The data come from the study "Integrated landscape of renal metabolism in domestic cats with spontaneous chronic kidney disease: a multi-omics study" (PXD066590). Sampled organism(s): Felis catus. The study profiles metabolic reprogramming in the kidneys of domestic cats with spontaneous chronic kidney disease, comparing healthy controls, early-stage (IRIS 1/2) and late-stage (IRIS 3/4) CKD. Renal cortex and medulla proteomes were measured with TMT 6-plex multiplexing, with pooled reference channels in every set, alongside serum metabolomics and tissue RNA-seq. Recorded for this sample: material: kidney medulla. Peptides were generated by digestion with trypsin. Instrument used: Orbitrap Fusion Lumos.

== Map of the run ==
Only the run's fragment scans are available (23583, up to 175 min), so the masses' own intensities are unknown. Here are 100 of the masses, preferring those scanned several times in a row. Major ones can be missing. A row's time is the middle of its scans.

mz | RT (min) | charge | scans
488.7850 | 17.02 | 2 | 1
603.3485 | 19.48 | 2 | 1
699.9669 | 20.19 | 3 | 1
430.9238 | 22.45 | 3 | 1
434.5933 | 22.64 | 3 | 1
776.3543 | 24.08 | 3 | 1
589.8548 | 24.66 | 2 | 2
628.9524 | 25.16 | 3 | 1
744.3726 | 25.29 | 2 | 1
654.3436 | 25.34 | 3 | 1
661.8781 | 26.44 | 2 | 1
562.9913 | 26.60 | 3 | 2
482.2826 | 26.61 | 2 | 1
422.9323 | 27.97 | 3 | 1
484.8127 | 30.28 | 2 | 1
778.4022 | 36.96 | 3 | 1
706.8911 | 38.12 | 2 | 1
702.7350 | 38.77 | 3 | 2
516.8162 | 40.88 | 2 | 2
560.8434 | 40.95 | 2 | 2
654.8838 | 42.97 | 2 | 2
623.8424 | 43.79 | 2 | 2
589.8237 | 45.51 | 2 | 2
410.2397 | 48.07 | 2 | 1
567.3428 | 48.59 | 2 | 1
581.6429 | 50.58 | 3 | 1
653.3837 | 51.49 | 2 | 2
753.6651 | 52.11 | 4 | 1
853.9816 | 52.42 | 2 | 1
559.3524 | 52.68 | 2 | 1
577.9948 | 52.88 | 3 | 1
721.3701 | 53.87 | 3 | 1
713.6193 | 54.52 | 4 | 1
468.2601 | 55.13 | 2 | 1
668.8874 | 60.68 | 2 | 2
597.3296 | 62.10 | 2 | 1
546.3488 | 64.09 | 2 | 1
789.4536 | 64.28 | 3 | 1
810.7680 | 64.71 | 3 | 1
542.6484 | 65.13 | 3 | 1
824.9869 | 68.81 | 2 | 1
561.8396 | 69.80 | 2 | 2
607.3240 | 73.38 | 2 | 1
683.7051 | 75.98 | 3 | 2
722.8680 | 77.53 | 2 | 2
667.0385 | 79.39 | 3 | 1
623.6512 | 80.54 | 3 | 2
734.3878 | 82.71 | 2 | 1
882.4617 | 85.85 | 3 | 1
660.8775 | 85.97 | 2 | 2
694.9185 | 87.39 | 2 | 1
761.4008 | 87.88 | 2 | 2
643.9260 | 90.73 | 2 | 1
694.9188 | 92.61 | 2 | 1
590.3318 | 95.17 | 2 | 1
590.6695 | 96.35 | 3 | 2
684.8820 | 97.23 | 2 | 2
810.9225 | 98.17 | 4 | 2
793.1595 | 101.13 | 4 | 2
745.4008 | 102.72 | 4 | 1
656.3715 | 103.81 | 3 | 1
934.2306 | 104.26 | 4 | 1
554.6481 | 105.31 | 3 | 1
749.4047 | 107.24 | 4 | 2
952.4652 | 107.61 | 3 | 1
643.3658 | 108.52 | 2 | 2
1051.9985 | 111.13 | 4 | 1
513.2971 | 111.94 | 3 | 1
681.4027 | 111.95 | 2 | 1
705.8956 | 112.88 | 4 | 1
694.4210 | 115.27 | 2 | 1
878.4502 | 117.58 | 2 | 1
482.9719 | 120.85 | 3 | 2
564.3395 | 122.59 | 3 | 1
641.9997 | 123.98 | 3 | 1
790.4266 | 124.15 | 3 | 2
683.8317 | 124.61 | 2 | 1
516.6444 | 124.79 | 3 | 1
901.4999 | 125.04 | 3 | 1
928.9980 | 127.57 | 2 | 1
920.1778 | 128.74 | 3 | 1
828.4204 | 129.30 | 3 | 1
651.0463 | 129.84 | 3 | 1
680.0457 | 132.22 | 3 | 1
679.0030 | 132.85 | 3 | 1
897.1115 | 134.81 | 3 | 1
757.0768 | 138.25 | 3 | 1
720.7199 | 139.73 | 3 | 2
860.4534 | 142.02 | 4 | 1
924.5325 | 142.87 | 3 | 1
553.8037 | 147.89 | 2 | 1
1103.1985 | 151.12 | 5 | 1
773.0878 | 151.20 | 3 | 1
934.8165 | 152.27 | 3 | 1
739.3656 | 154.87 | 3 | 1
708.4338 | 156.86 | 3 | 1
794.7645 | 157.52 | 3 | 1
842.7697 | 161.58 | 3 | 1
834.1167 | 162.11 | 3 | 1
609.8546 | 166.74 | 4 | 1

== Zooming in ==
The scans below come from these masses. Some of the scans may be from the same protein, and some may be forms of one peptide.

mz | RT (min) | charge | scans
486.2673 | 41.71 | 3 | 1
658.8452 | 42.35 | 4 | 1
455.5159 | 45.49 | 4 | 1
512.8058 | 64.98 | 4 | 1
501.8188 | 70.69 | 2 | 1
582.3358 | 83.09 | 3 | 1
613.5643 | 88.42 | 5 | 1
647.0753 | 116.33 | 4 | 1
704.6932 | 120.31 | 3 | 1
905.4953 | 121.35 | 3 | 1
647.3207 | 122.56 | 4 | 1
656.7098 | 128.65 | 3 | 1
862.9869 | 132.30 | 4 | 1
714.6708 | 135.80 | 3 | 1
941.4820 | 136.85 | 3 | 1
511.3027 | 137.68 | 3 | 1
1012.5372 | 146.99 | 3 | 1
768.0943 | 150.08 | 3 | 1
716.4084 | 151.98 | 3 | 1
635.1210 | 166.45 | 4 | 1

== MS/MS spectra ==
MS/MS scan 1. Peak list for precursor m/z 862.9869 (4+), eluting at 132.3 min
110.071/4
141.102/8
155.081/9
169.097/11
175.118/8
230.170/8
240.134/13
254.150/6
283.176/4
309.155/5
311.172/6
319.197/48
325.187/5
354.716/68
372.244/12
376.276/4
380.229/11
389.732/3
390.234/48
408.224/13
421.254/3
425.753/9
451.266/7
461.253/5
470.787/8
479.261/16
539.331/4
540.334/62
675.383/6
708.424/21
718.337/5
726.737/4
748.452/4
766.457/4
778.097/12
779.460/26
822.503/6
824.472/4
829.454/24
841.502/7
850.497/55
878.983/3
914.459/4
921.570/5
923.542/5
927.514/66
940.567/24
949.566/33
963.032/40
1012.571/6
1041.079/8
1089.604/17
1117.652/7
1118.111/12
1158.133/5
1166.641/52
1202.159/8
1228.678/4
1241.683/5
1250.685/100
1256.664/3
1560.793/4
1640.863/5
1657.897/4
First choice: (+229.16)-AAPAPAAAVPAPGPGVAPVPTGVFTDVPVSNIRR
Assignment confidence: confident, 99%
What each peak is:
  175.12 y(1)
  841.50 y(7)
  421.25 y(7)(2+)
  940.57 y(8)
  470.79 y(8)(2+)
  1657.90 y(15)
  829.45 y(15)(2+)
  878.98 y(16)(2+)
  927.51 y(17)(2+)
  963.03 y(18)(2+)
  1012.57 y(19)(2+)
  675.38 y(19)(3+)
  1041.08 y(20)(2+)
  1089.60 y(21)(2+)
  726.74 y(21)(3+)
  1118.11 y(22)(2+)
  1166.64 y(23)(2+)
  778.10 y(23)(3+)
  1202.16 y(24)(2+)
  1250.69 y(25)(2+)
  372.24 b(2)
  540.33 b(4)
  708.42 b(6)
  779.46 b(7)
  850.50 b(8)
  949.57 b(9)
  1117.65 b(11)
  824.47 y(7)-NH3
  923.54 y(8)-NH3
  1640.86 y(15)-NH3
  1158.13 y(23)-NH3(2+)
  1241.68 y(25)-H2O(2+)
  822.50 a(8)
  921.57 a(9)
  141.10 AP-CO internal
  155.08 PG internal
  169.10 AP internal
  240.13 APA internal
  254.15 PGV internal
  309.16 PGPG internal
  311.17 APAA internal
  325.19 PGVA internal
  408.22 PAPAA internal
  479.26 PAPAAA internal
  230.17 intact tag

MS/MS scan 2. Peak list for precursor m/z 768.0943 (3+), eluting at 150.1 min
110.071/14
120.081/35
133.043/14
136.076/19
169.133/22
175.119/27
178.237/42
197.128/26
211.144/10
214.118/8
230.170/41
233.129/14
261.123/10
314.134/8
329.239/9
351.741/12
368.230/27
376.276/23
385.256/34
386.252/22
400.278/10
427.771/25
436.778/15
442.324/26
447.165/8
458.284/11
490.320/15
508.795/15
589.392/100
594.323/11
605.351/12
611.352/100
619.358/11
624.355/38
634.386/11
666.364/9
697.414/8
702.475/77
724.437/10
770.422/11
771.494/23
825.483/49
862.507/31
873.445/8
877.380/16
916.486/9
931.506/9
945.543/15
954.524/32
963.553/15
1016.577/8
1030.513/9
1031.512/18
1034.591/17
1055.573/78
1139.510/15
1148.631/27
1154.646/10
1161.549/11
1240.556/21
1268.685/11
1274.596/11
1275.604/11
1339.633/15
First choice: (+229.16)-VLFIC(+57.02)TANVTETIPEPLR
Assignment confidence: confident, 99%
What each peak is:
  175.12 y(1)
  385.26 y(3)
  611.35 y(5)
  724.44 y(6)
  825.48 y(7)
  954.52 y(8)
  1055.57 y(9)
  1154.65 y(10)
  1268.69 y(11)
  329.24 b(1)
  442.32 b(2)
  589.39 b(3)
  702.48 b(4)
  862.51 b(5)
  963.55 b(6)
  1034.59 b(7)
  1148.63 b(8)
  368.23 y(3)-NH3
  594.32 y(5)-NH3
  945.54 b(6)-H2O
  1016.58 b(7)-H2O
  211.14 IP internal
  214.12 NV internal
  447.17 C(+57.02)TAN internal
  120.08 imm(F)
  133.04 imm(C(cam))
  230.17 intact tag

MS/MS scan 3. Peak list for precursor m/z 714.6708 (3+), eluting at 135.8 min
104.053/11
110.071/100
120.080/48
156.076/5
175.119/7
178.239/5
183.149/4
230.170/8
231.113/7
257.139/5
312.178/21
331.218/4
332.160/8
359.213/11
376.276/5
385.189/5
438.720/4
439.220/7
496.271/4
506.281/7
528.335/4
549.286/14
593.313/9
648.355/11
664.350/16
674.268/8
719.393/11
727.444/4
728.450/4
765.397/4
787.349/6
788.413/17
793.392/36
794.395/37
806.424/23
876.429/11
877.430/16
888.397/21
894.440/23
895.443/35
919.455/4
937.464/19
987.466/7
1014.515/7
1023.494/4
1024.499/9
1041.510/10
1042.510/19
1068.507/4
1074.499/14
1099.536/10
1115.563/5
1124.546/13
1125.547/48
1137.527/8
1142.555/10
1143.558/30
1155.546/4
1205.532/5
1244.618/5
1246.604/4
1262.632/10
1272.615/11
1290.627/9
First choice: (+229.16)-GFDVASMMSVTLSC(+57.02)DHR
Assignment confidence: confident, 99%
What each peak is:
  175.12 y(1)
  312.18 y(2)
  674.27 y(5)
  787.35 y(6)
  888.40 y(7)
  987.47 y(8)
  1074.50 y(9)
  1205.53 y(10)
  549.29 b(3)
  648.36 b(4)
  719.39 b(5)
  806.42 b(6)
  937.46 b(7)
  1068.51 b(8)
  1155.55 b(9)
  788.41 b(6)-H2O
  919.46 b(7)-H2O
  1137.53 b(9)-H2O
  104.05 imm(M)
  110.07 imm(H)
  120.08 imm(F)
  230.17 intact tag

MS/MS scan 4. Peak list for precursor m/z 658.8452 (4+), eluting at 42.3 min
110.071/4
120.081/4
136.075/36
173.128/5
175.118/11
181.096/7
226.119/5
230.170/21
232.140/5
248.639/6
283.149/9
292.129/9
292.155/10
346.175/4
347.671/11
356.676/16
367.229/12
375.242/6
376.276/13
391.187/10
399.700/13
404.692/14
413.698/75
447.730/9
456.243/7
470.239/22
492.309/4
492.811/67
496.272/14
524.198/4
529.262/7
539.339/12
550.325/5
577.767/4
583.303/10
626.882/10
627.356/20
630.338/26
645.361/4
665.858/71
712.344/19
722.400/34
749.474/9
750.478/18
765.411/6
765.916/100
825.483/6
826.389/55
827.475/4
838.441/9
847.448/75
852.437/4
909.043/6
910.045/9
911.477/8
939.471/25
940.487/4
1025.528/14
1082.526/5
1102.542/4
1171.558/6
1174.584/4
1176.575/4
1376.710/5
First choice: (+229.16)-HESENLYSIAC(+57.02)DK(+229.16)PQQVR
Assignment confidence: confident, 99%
What each peak is:
  175.12 y(1)
  627.36 y(5)
  492.81 y(6)(2+)
  550.33 y(7)(2+)
  630.34 y(8)(2+)
  665.86 y(9)(2+)
  722.40 y(10)(2+)
  765.92 y(11)(2+)
  847.45 y(12)(2+)
  1025.53 y(15)(2+)
  367.23 b(1)
  496.27 b(2)
  248.64 b(2)(2+)
  583.30 b(3)
  292.16 b(3)(2+)
  712.34 b(4)
  356.68 b(4)(2+)
  826.39 b(5)
  413.70 b(5)(2+)
  939.47 b(6)
  470.24 b(6)(2+)
  1102.54 b(7)
  838.44 y(12)-H2O(2+)
  283.15 b(3)-H2O(2+)
  347.67 b(4)-H2O(2+)
  404.69 b(5)-H2O(2+)
  1171.56 b(8)-H2O
  911.48 a(6)
  226.12 PQ internal
  110.07 imm(H)
  136.08 imm(Y)
  230.17 intact tag

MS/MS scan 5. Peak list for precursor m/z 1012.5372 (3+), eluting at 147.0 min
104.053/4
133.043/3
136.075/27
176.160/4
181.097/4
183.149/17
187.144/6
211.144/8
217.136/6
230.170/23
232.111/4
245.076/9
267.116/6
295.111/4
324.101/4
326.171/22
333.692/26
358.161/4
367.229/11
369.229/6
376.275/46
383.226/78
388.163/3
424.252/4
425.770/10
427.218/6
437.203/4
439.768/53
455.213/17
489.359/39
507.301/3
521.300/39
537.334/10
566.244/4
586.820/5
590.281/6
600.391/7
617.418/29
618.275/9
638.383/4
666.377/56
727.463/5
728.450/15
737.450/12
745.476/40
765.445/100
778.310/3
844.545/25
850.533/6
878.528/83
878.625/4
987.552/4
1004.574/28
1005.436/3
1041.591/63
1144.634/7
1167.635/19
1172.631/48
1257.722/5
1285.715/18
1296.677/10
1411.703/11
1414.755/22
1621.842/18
First choice: (+229.16)-HGLEVIYMIEPIDEYC(+57.02)VQQLK(+229.16)
Assignment confidence: confident, 99%
What each peak is:
  376.28 y(1)
  489.36 y(2)
  617.42 y(3)
  745.48 y(4)
  844.55 y(5)
  1004.57 y(6)
  1167.64 y(7)
  1296.68 y(8)
  1411.70 y(9)
  1621.84 y(11)
  367.23 b(1)
  424.25 b(2)
  537.33 b(3)
  666.38 b(4)
  333.69 b(4)(2+)
  765.45 b(5)
  383.23 b(5)(2+)
  878.53 b(6)
  439.77 b(6)(2+)
  1041.59 b(7)
  521.30 b(7)(2+)
  1172.63 b(8)
  586.82 b(8)(2+)
  1285.72 b(9)
  1414.76 b(10)
  600.39 y(3)-NH3
  727.46 y(4)-H2O
  728.45 y(4)-NH3
  987.55 y(6)-NH3
  638.38 a(4)
  737.45 a(5)
  850.53 a(6)
  1144.63 a(8)
  1257.72 a(9)
  183.15 PI-CO internal
  211.14 PI internal
  245.08 DE internal
  267.12 YM-CO internal
  295.11 YM internal
  324.10 YC(+57.02) internal
  326.17 PID internal
  358.16 IDE internal
  388.16 C(+57.02)VQ internal
  455.21 EPID internal
  618.28 PIDEY internal
  778.31 PIDEYC(+57.02) internal
  104.05 imm(M)
  133.04 imm(C(cam))
  136.08 imm(Y)
  230.17 intact tag

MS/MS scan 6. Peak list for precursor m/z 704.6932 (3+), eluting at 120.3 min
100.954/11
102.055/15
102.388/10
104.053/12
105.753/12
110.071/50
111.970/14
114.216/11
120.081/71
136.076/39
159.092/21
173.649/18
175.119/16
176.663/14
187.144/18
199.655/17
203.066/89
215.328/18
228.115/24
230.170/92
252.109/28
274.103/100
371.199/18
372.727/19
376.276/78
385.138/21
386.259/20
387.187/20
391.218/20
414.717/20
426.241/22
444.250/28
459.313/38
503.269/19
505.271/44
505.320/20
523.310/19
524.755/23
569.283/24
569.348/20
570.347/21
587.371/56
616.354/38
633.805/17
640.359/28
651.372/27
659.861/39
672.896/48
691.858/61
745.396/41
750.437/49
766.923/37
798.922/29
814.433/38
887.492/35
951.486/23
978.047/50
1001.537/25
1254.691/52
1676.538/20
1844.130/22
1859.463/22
First choice: SDALETLGFLNHYQM(+15.99)K(+229.16)
Assignment confidence: confident, 99%
What each peak is:
  376.28 y(1)
  523.31 y(2)
  651.37 y(3)
  814.43 y(4)
  951.49 y(5)
  691.86 y(9)(2+)
  798.92 y(11)(2+)
  203.07 b(2)
  274.10 b(3)
  387.19 b(4)
  459.31 y(2)-CH4SO
  587.37 y(3)-CH4SO
  750.44 y(4)-CH4SO
  887.49 y(5)-CH4SO
  1001.54 y(6)-CH4SO
  524.76 y(6)-NH3(2+)
  659.86 y(9)-CH4SO(2+)
  766.92 y(11)-CH4SO(2+)
  102.06 imm(E)
  104.05 imm(M)
  110.07 imm(H)
  120.08 imm(F)
  136.08 imm(Y)
  230.17 intact tag

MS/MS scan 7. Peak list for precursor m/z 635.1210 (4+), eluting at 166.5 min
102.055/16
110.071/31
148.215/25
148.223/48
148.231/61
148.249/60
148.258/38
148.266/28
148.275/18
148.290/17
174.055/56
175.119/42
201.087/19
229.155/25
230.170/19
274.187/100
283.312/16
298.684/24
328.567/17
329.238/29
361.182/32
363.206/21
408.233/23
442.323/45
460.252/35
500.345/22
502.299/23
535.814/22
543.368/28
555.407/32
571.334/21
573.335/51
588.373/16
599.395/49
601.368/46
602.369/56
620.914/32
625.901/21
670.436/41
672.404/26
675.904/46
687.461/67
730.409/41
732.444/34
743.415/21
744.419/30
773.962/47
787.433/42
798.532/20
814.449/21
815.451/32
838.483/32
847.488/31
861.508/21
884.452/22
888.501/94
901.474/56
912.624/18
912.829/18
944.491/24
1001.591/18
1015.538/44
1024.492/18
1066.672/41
First choice: (+229.16)-LVTLPEAIHFLTEIEVLDVR isolated at M+1
Assignment confidence: confident, 98%
What each peak is:
  175.12 y(1)
  274.19 y(2)
  502.30 y(4)
  601.37 y(5)
  730.41 y(6)
  442.32 b(2)
  543.37 b(3)
  1066.67 b(8)
  602.37 b(9)(2+)
  675.90 b(10)(2+)
  732.44 b(11)(2+)
  847.49 b(13)(2+)
  773.96 b(12)-H2O(2+)
  838.48 b(13)-H2O(2+)
  102.06 imm(E)
  110.07 imm(H)
  230.17 intact tag

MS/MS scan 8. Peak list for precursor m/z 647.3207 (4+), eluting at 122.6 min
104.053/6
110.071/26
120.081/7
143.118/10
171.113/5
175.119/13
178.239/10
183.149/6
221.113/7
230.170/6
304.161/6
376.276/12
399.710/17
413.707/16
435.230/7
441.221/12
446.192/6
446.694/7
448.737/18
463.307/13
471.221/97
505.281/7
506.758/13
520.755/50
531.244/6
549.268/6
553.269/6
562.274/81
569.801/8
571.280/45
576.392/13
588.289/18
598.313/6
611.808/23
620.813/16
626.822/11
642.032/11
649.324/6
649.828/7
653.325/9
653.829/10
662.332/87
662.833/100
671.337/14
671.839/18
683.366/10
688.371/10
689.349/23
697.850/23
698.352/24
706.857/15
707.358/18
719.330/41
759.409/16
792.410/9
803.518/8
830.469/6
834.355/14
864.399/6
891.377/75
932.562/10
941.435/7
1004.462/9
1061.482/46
First choice: (+229.16)-ALC(+57.02)N(+0.98)HDVTVTAIGIGDMFHER
Assignment confidence: fairly confident, 95%
What each peak is:
  175.12 y(1)
  304.16 y(2)
  441.22 y(3)
  221.11 y(3)(2+)
  588.29 y(4)
  719.33 y(5)
  834.36 y(6)
  891.38 y(7)
  446.19 y(7)(2+)
  1004.46 y(8)
  1061.48 y(9)
  531.24 y(9)(2+)
  689.35 b(4)
  413.71 b(5)(2+)
  941.44 b(6)
  471.22 b(6)(2+)
  520.76 b(7)(2+)
  571.28 b(8)(2+)
  620.81 b(9)(2+)
  671.34 b(10)(2+)
  706.86 b(11)(2+)
  562.27 b(8)-H2O(2+)
  611.81 b(9)-H2O(2+)
  662.33 b(10)-H2O(2+)
  697.85 b(11)-H2O(2+)
  143.12 IG-CO internal
  171.11 IG internal
  104.05 imm(M)
  110.07 imm(H)
  120.08 imm(F)
  230.17 intact tag
  662.83 b(10)-H2O(2+) 13C
  671.84 b(10)(2+) 13C
  698.35 b(11)-H2O(2+) 13C
  707.36 b(11)(2+) 13C

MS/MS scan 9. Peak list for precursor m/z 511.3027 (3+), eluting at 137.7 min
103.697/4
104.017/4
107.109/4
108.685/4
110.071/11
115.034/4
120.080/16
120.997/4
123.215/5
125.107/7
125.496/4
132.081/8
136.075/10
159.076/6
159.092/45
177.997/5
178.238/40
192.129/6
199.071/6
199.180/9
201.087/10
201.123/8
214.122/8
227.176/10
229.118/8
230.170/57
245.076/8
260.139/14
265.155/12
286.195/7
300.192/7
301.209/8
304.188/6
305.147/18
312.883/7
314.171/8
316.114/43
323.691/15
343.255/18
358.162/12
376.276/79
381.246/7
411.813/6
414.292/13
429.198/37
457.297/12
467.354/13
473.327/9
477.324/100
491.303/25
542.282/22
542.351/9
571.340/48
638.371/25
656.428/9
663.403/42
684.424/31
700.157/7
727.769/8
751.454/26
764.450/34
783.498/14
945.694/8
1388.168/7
First choice: IDEAILITWTK(+229.16)
Assignment confidence: confident, 99%
What each peak is:
  376.28 y(1)
  477.32 y(2)
  663.40 y(3)
  764.45 y(4)
  229.12 b(2)
  358.16 b(3)
  429.20 b(4)
  542.28 b(5)
  323.69 y(3)-NH3(2+)
  201.12 a(2)
  314.17 EAI internal
  316.11 DEA internal
  159.09 imm(W)
  230.17 intact tag

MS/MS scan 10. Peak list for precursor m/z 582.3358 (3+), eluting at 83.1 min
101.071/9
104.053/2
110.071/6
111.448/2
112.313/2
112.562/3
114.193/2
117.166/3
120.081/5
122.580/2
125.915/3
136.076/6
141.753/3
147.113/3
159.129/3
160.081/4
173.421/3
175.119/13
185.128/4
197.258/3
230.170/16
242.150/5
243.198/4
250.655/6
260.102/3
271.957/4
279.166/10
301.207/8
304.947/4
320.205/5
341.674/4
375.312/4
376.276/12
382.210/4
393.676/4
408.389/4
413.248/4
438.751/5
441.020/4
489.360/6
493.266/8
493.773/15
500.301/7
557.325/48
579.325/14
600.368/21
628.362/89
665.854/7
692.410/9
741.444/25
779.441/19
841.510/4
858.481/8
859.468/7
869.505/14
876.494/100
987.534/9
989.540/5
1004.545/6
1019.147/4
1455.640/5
First choice: (+229.16)-AAQGALQPSLYQIR
Assignment confidence: confident, 99%
What each peak is:
  175.12 y(1)
  579.33 y(4)
  692.41 y(5)
  779.44 y(6)
  876.49 y(7)
  438.75 y(7)(2+)
  1004.55 y(8)
  301.21 b(1)
  500.30 b(3)
  557.33 b(4)
  628.36 b(5)
  741.44 b(6)
  869.51 b(7)
  858.48 y(7)-H2O
  859.47 y(7)-NH3
  987.53 y(8)-NH3
  493.77 y(8)-H2O(2+)
  600.37 a(5)
  841.51 a(7)
  185.13 AL internal
  242.15 LQ internal
  101.07 imm(Q)
  136.08 imm(Y)
  230.17 intact tag

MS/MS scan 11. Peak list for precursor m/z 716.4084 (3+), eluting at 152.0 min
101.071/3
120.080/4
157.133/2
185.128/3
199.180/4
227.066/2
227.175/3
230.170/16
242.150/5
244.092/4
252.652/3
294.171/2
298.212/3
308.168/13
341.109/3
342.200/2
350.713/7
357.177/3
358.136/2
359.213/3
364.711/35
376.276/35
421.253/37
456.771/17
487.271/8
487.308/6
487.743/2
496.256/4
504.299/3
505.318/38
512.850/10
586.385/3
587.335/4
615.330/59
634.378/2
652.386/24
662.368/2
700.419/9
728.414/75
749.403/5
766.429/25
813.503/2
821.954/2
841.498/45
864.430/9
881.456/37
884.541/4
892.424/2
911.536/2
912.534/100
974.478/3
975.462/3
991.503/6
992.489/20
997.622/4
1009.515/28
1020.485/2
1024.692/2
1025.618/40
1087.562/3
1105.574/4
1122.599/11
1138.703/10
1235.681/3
First choice: (+229.16)-EQQILALLQDNFEK(+229.16)
Assignment confidence: confident, 99%
What each peak is:
  376.28 y(1)
  505.32 y(2)
  652.39 y(3)
  766.43 y(4)
  881.46 y(5)
  1009.52 y(6)
  1122.60 y(7)
  1235.68 y(8)
  359.21 b(1)
  487.27 b(2)
  615.33 b(3)
  728.41 b(4)
  841.50 b(5)
  912.53 b(6)
  1025.62 b(7)
  1138.70 b(8)
  487.31 y(2)-H2O
  634.38 y(3)-H2O
  749.40 y(4)-NH3
  864.43 y(5)-NH3
  991.50 y(6)-H2O
  992.49 y(6)-NH3
  496.26 y(6)-H2O(2+)
  1105.57 y(7)-NH3
  587.34 a(3)
  700.42 a(4)
  813.50 a(5)
  884.54 a(6)
  997.62 a(7)
  157.13 LA-CO internal
  185.13 LA internal
  199.18 IL-CO internal
  227.18 IL internal
  242.15 QI internal
  244.09 QD internal
  298.21 ILA internal
  357.18 LQD internal
  358.14 QDN internal
  101.07 imm(Q)
  120.08 imm(F)
  230.17 intact tag

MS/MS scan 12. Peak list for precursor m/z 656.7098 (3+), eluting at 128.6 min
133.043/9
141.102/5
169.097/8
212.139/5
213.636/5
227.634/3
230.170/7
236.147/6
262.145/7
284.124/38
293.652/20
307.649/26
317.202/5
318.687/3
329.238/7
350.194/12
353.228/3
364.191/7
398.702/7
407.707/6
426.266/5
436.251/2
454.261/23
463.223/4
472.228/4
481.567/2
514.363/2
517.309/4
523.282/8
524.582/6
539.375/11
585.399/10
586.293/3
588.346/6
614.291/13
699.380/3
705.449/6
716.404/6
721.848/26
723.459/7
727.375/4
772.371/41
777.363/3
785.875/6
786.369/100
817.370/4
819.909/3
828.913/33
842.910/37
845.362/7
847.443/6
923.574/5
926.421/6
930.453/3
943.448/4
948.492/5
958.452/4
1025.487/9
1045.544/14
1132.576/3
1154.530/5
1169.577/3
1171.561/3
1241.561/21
First choice: (+229.16)-VPLPSLSPTMQAGTIAR
Assignment confidence: confident, 99%
What each peak is:
  517.31 y(5)
  588.35 y(6)
  716.40 y(7)
  847.44 y(8)
  948.49 y(9)
  1045.54 y(10)
  1132.58 y(11)
  329.24 b(1)
  539.38 b(3)
  723.46 b(5)
  923.57 b(7)
  699.38 y(7)-NH3
  350.19 y(7)-NH3(2+)
  705.45 b(5)-H2O
  230.17 intact tag

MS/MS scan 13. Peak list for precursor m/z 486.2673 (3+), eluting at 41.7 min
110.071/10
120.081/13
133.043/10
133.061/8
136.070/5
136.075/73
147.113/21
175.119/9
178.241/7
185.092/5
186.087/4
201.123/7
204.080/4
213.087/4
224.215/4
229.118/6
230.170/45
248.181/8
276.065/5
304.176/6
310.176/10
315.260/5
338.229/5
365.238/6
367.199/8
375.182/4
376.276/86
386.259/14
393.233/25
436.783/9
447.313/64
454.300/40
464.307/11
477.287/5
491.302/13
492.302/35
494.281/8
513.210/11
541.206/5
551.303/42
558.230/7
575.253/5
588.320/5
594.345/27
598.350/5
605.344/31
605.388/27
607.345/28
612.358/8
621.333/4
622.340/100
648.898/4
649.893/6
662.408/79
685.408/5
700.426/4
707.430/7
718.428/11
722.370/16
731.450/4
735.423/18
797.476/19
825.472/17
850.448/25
First choice: (+229.16)-YTGALDC(+57.02)AK(+229.16)
Assignment confidence: confident, 99%
What each peak is:
  376.28 y(1)
  447.31 y(2)
  607.35 y(3)
  304.18 y(3)(2+)
  722.37 y(4)
  393.23 b(1)
  494.28 b(2)
  551.30 b(3)
  622.34 b(4)
  735.42 b(5)
  850.45 b(6)
  365.24 a(1)
  594.35 a(4)
  707.43 a(5)
  201.12 LD-CO internal
  229.12 LD internal
  276.07 DC(+57.02) internal
  133.04 imm(C(cam))
  136.08 imm(Y)
  230.17 intact tag

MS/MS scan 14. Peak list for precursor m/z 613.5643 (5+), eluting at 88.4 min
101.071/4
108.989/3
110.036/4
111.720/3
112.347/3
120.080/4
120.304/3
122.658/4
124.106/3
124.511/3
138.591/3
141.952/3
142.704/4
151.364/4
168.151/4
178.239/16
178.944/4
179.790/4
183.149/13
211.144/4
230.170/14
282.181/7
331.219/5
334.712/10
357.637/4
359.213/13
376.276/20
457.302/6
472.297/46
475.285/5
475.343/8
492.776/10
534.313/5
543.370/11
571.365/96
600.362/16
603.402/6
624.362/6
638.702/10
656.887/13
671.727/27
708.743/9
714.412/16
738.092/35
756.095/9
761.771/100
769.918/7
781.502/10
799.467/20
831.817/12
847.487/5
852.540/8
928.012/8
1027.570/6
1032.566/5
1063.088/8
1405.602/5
First choice: (+229.16)-ELVPIAAQVDK(+229.16)EHRFPTAQVK(+229.16)
Assignment confidence: confident, 99%
What each peak is:
  376.28 y(1)
  475.34 y(2)
  603.40 y(3)
  656.89 y(9)(2+)
  600.36 y(11)(3+)
  638.70 y(12)(3+)
  671.73 y(13)(3+)
  714.41 y(14)(3+)
  738.09 y(15)(3+)
  761.77 y(16)(3+)
  799.47 y(17)(3+)
  831.82 y(18)(3+)
  359.21 b(1)
  472.30 b(2)
  571.37 b(3)
  781.50 b(5)
  852.54 b(6)
  331.22 a(1)
  543.37 a(3)
  183.15 PI-CO internal
  211.14 PI internal
  282.18 PIA internal
  101.07 imm(Q)
  120.08 imm(F)
  230.17 intact tag

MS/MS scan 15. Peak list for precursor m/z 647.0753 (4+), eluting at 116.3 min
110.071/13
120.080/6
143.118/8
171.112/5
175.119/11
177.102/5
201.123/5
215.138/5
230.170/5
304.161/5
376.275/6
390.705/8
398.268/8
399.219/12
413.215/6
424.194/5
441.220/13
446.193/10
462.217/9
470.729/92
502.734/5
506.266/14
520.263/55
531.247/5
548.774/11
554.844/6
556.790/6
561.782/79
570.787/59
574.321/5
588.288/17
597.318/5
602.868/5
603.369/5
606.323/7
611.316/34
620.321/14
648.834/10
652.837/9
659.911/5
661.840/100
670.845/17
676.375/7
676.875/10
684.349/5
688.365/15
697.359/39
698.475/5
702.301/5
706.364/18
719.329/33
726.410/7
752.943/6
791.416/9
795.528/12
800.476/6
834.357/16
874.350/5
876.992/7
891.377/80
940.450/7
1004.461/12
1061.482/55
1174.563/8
Relative to scan 8, the neutral mass is about 0.98 Da lighter. Recurring here: scan 8's y(4), y(5), y(6), y(7), y(7)(2+), y(8), y(9) and y(9)(2+). Moved by the same mass, divided by the ion's charge: that scan's b(4) to 688.37, b(5)(2+) to 413.22, b(6) to 940.45, b(6)(2+) to 470.73, b(7)(2+) to 520.26.
First choice: (+229.16)-ALC(+57.02)NHDVTVTAIGIGDMFHER
Assignment confidence: confident, 99%
What each peak is:
  175.12 y(1)
  304.16 y(2)
  441.22 y(3)
  588.29 y(4)
  719.33 y(5)
  834.36 y(6)
  891.38 y(7)
  446.19 y(7)(2+)
  1004.46 y(8)
  502.73 y(8)(2+)
  1061.48 y(9)
  531.25 y(9)(2+)
  1174.56 y(10)
  574.32 b(3)
  688.37 b(4)
  413.22 b(5)(2+)
  940.45 b(6)
  470.73 b(6)(2+)
  520.26 b(7)(2+)
  570.79 b(8)(2+)
  620.32 b(9)(2+)
  670.85 b(10)(2+)
  706.36 b(11)(2+)
  791.42 b(13)(2+)
  424.19 y(3)-NH3
  702.30 y(5)-NH3
  874.35 y(7)-NH3
  462.22 b(6)-NH3(2+)
  561.78 b(8)-H2O(2+)
  611.32 b(9)-H2O(2+)
  661.84 b(10)-H2O(2+)
  697.36 b(11)-H2O(2+)
  143.12 IG-CO internal
  171.11 IG internal
  201.12 VT internal
  110.07 imm(H)
  120.08 imm(F)
  230.17 intact tag

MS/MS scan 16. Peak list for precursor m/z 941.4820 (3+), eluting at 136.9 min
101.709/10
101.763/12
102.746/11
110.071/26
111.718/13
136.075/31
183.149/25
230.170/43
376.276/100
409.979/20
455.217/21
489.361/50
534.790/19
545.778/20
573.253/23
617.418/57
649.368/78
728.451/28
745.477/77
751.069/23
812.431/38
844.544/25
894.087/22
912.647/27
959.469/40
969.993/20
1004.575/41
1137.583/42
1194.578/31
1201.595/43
Compared with scan 5, this peptide measures about 213.17 Da lighter. The peaks in common include scan 5's y(1), y(2), y(3), y(4), y(5) and y(6). Shifted by that mass: that scan's b(8) to 959.47, b(10) to 1201.60.
First choice: HGLEVIYM(+15.99)IEPIDEYC(+57.02)VQQLK(+229.16)
Assignment confidence: confident, 99%
What each peak is:
  376.28 y(1)
  489.36 y(2)
  617.42 y(3)
  745.48 y(4)
  844.54 y(5)
  1004.58 y(6)
  649.37 b(6)
  812.43 b(7)
  959.47 b(8)
  1201.60 b(10)
  728.45 y(4)-NH3
  455.22 EPID internal
  110.07 imm(H)
  136.08 imm(Y)
  230.17 intact tag

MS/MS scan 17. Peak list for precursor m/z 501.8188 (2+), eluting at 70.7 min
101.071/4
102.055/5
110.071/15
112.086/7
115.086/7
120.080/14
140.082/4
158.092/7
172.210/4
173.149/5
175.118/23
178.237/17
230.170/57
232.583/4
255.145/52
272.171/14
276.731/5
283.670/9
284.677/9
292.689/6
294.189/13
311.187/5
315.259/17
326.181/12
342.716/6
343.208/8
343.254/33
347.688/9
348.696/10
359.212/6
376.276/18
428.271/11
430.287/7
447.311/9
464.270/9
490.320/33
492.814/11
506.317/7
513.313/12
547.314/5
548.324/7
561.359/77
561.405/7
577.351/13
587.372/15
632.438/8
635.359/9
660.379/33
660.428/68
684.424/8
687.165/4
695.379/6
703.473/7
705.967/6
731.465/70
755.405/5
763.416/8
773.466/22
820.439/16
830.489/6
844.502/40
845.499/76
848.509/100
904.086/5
First choice: (+229.16)-LFAVAPR
Assignment confidence: fairly confident, 95%
What each peak is:
  175.12 y(1)
  272.17 y(2)
  343.21 y(3)
  513.31 y(5)
  660.38 y(6)
  343.25 b(1)
  490.32 b(2)
  561.36 b(3)
  660.43 b(4)
  731.47 b(5)
  158.09 y(1)-NH3
  255.15 y(2)-NH3
  326.18 y(3)-NH3
  315.26 a(1)
  703.47 a(5)
  492.81 precursor-H2O(2+)
  112.09 imm(R-NH3)
  120.08 imm(F)
  230.17 intact tag

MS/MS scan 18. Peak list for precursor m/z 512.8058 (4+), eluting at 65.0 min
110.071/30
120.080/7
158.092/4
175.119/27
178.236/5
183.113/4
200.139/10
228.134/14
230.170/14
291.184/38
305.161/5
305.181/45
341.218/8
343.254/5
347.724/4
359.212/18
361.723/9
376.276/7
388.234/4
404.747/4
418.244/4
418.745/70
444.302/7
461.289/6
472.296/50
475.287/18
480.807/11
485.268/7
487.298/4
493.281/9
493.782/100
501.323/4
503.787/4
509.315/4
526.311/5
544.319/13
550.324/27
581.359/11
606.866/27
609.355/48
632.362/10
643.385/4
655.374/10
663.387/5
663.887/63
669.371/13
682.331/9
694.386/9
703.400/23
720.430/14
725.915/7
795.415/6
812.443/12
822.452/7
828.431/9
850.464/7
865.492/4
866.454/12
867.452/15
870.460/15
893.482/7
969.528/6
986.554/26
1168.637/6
First choice: (+229.16)-ELHINLIPNK(+229.16)QDR
Assignment confidence: confident, 99%
What each peak is:
  175.12 y(1)
  388.23 y(4)(2+)
  986.55 y(6)
  493.78 y(6)(2+)
  550.32 y(7)(2+)
  606.87 y(8)(2+)
  663.89 y(9)(2+)
  720.43 y(10)(2+)
  526.31 y(11)(3+)
  359.21 b(1)
  472.30 b(2)
  609.36 b(3)
  305.18 b(3)(2+)
  361.72 b(4)(2+)
  418.75 b(5)(2+)
  475.29 b(6)(2+)
  158.09 y(1)-NH3
  969.53 y(6)-NH3
  485.27 y(6)-NH3(2+)
  655.37 y(9)-NH3(2+)
  444.30 a(2)
  581.36 a(3)
  200.14 IN-CO internal
  228.13 IN internal
  341.22 INL internal
  812.44 PNK(+229.16)QD internal
  110.07 imm(H)
  230.17 intact tag

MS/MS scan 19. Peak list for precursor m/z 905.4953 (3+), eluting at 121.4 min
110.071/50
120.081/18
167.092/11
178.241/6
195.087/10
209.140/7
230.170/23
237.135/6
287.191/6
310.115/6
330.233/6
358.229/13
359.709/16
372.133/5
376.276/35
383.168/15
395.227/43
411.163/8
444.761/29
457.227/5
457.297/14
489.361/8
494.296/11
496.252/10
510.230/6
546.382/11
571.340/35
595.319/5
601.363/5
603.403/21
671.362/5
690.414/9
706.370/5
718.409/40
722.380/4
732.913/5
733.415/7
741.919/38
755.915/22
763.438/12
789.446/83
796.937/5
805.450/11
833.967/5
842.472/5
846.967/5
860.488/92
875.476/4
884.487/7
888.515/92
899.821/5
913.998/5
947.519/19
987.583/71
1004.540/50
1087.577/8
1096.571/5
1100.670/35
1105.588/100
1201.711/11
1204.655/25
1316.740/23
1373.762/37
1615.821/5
First choice: (+229.16)-GAVNFAVVITDGHVTGSPC(+57.02)GGIK(+229.16)
Assignment confidence: confident, 99%
What each peak is:
  376.28 y(1)
  489.36 y(2)
  546.38 y(3)
  603.40 y(4)
  763.44 y(5)
  860.49 y(6)
  947.52 y(7)
  1004.54 y(8)
  1105.59 y(9)
  1204.66 y(10)
  671.36 y(11)(2+)
  287.19 b(1)
  358.23 b(2)
  457.30 b(3)
  571.34 b(4)
  718.41 b(5)
  789.45 b(6)
  888.52 b(7)
  987.58 b(8)
  1100.67 b(9)
  1201.71 b(10)
  1316.74 b(11)
  1373.76 b(12)
  755.92 b(13)(2+)
  805.45 b(14)(2+)
  884.49 b(16)(2+)
  1087.58 y(9)-H2O
  796.94 b(14)-NH3(2+)
  846.97 b(15)-H2O(2+)
  875.48 b(16)-H2O(2+)
  330.23 a(2)
  690.41 a(5)
  899.82 precursor-NH3(3+)
  167.09 GH-CO internal
  195.09 GH internal
  209.14 HV-CO internal
  237.14 HV internal
  310.12 DGH internal
  372.13 PC(+57.02)GG internal
  411.16 TDGH internal
  110.07 imm(H)
  120.08 imm(F)
  230.17 intact tag

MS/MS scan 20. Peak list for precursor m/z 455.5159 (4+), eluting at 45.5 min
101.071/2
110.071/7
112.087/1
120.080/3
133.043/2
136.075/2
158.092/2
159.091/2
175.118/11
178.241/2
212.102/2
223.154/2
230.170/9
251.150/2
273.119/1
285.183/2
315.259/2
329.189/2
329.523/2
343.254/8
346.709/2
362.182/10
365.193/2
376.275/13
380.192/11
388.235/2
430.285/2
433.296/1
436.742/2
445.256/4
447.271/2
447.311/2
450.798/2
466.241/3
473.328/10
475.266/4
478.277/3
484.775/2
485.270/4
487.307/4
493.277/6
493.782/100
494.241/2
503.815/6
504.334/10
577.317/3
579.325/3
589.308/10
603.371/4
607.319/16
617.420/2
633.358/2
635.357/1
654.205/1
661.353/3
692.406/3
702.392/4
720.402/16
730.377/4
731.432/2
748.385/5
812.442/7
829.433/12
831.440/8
Against scan 18, this peptide measures about 229.16 Da lighter. Recurring here: that scan's y(1), y(4)(2+) and y(6)(2+). Moved by the same mass: scan 18's b(3) to 380.19.
First choice: ELHINLIPNK(+229.16)QDR
Assignment confidence: confident, 99%
What each peak is:
  175.12 y(1)
  388.24 y(4)(2+)
  445.26 y(5)(2+)
  493.78 y(6)(2+)
  329.52 y(6)(3+)
  380.19 b(3)
  493.28 b(4)
  607.32 b(5)
  720.40 b(6)
  158.09 y(1)-NH3
  273.12 y(2)-NH3
  436.74 y(5)-NH3(2+)
  484.78 y(6)-H2O(2+)
  485.27 y(6)-NH3(2+)
  362.18 b(3)-H2O
  475.27 b(4)-H2O
  589.31 b(5)-H2O
  702.39 b(6)-H2O
  579.33 a(5)
  692.41 a(6)
  212.10 PN internal
  223.15 LH-CO internal
  251.15 LH internal
  365.19 HIN internal
  478.28 LHIN internal
  812.44 PNK(+229.16)QD internal
  101.07 imm(Q)
  110.07 imm(H)
  112.09 imm(R-NH3)
  230.17 intact tag

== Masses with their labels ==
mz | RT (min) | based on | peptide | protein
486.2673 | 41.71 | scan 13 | (+229.16)-YTGALDC(+57.02)AK(+229.16) | SLC25A20
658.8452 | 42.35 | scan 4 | (+229.16)-HESENLYSIAC(+57.02)DK(+229.16)PQQVR | COL6A2
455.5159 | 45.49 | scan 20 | ELHINLIPNK(+229.16)QDR | HSP90AA1
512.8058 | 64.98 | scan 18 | (+229.16)-ELHINLIPNK(+229.16)QDR | HSP90AA1
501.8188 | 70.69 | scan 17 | (+229.16)-LFAVAPR | COL6A2
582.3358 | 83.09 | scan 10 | (+229.16)-AAQGALQPSLYQIR | FLII
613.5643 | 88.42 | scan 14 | (+229.16)-ELVPIAAQVDK(+229.16)EHRFPTAQVK(+229.16) | ACADS
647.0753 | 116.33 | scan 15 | (+229.16)-ALC(+57.02)NHDVTVTAIGIGDMFHER | COL6A2
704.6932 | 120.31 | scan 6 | SDALETLGFLNHYQM(+15.99)K(+229.16) | HNRNPL
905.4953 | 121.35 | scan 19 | (+229.16)-GAVNFAVVITDGHVTGSPC(+57.02)GGIK(+229.16) | COL6A2
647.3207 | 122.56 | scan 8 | (+229.16)-ALC(+57.02)N(+0.98)HDVTVTAIGIGDMFHER | COL6A2
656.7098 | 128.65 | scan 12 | (+229.16)-VPLPSLSPTMQAGTIAR | DLAT
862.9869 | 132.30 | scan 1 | (+229.16)-AAPAPAAAVPAPGPGVAPVPTGVFTDVPVSNIRR | DLAT
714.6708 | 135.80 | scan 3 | (+229.16)-GFDVASMMSVTLSC(+57.02)DHR | DLAT
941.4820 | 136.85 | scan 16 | HGLEVIYM(+15.99)IEPIDEYC(+57.02)VQQLK(+229.16) | HSP90AA1
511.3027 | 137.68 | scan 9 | IDEAILITWTK(+229.16) | HK1
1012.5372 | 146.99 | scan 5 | (+229.16)-HGLEVIYMIEPIDEYC(+57.02)VQQLK(+229.16) | HSP90AA1
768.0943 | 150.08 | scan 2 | (+229.16)-VLFIC(+57.02)TANVTETIPEPLR | LONP1
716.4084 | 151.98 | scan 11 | (+229.16)-EQQILALLQDNFEK(+229.16) | LACTB2
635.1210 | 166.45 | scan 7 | (+229.16)-LVTLPEAIHFLTEIEVLDVR isolated at M+1 | FLII

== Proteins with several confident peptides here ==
- Scans 1, 3 and 12: 3 peptides of Acetyltransferase component of pyruvate dehydrogenase complex (DLAT, A0ABI7ZC99). These scans cover residues 94-110, 397-430 and 605-621 of its 647 residues.
- Scans 4, 8, 15, 17 and 19: 4 peptides of VWFA domain-containing protein (COL6A2, A0ABI8AFK9). These scans cover residues 156-178, 191-197 and 750-788 of its 1010 residues.
- Scans 5, 16, 18 and 20: 2 peptides of Heat shock protein 90 alpha family class A member 1 (HSP90AA1, A0ABI7XXT9). These scans cover residues 130-142 and 570-590 of its 788 residues.
- Scans 7 and 10: 2 peptides of FLII actin remodeling protein (FLII, A0ABI8AFV7). These scans cover residues 328-347 and 1026-1039 of its 1276 residues.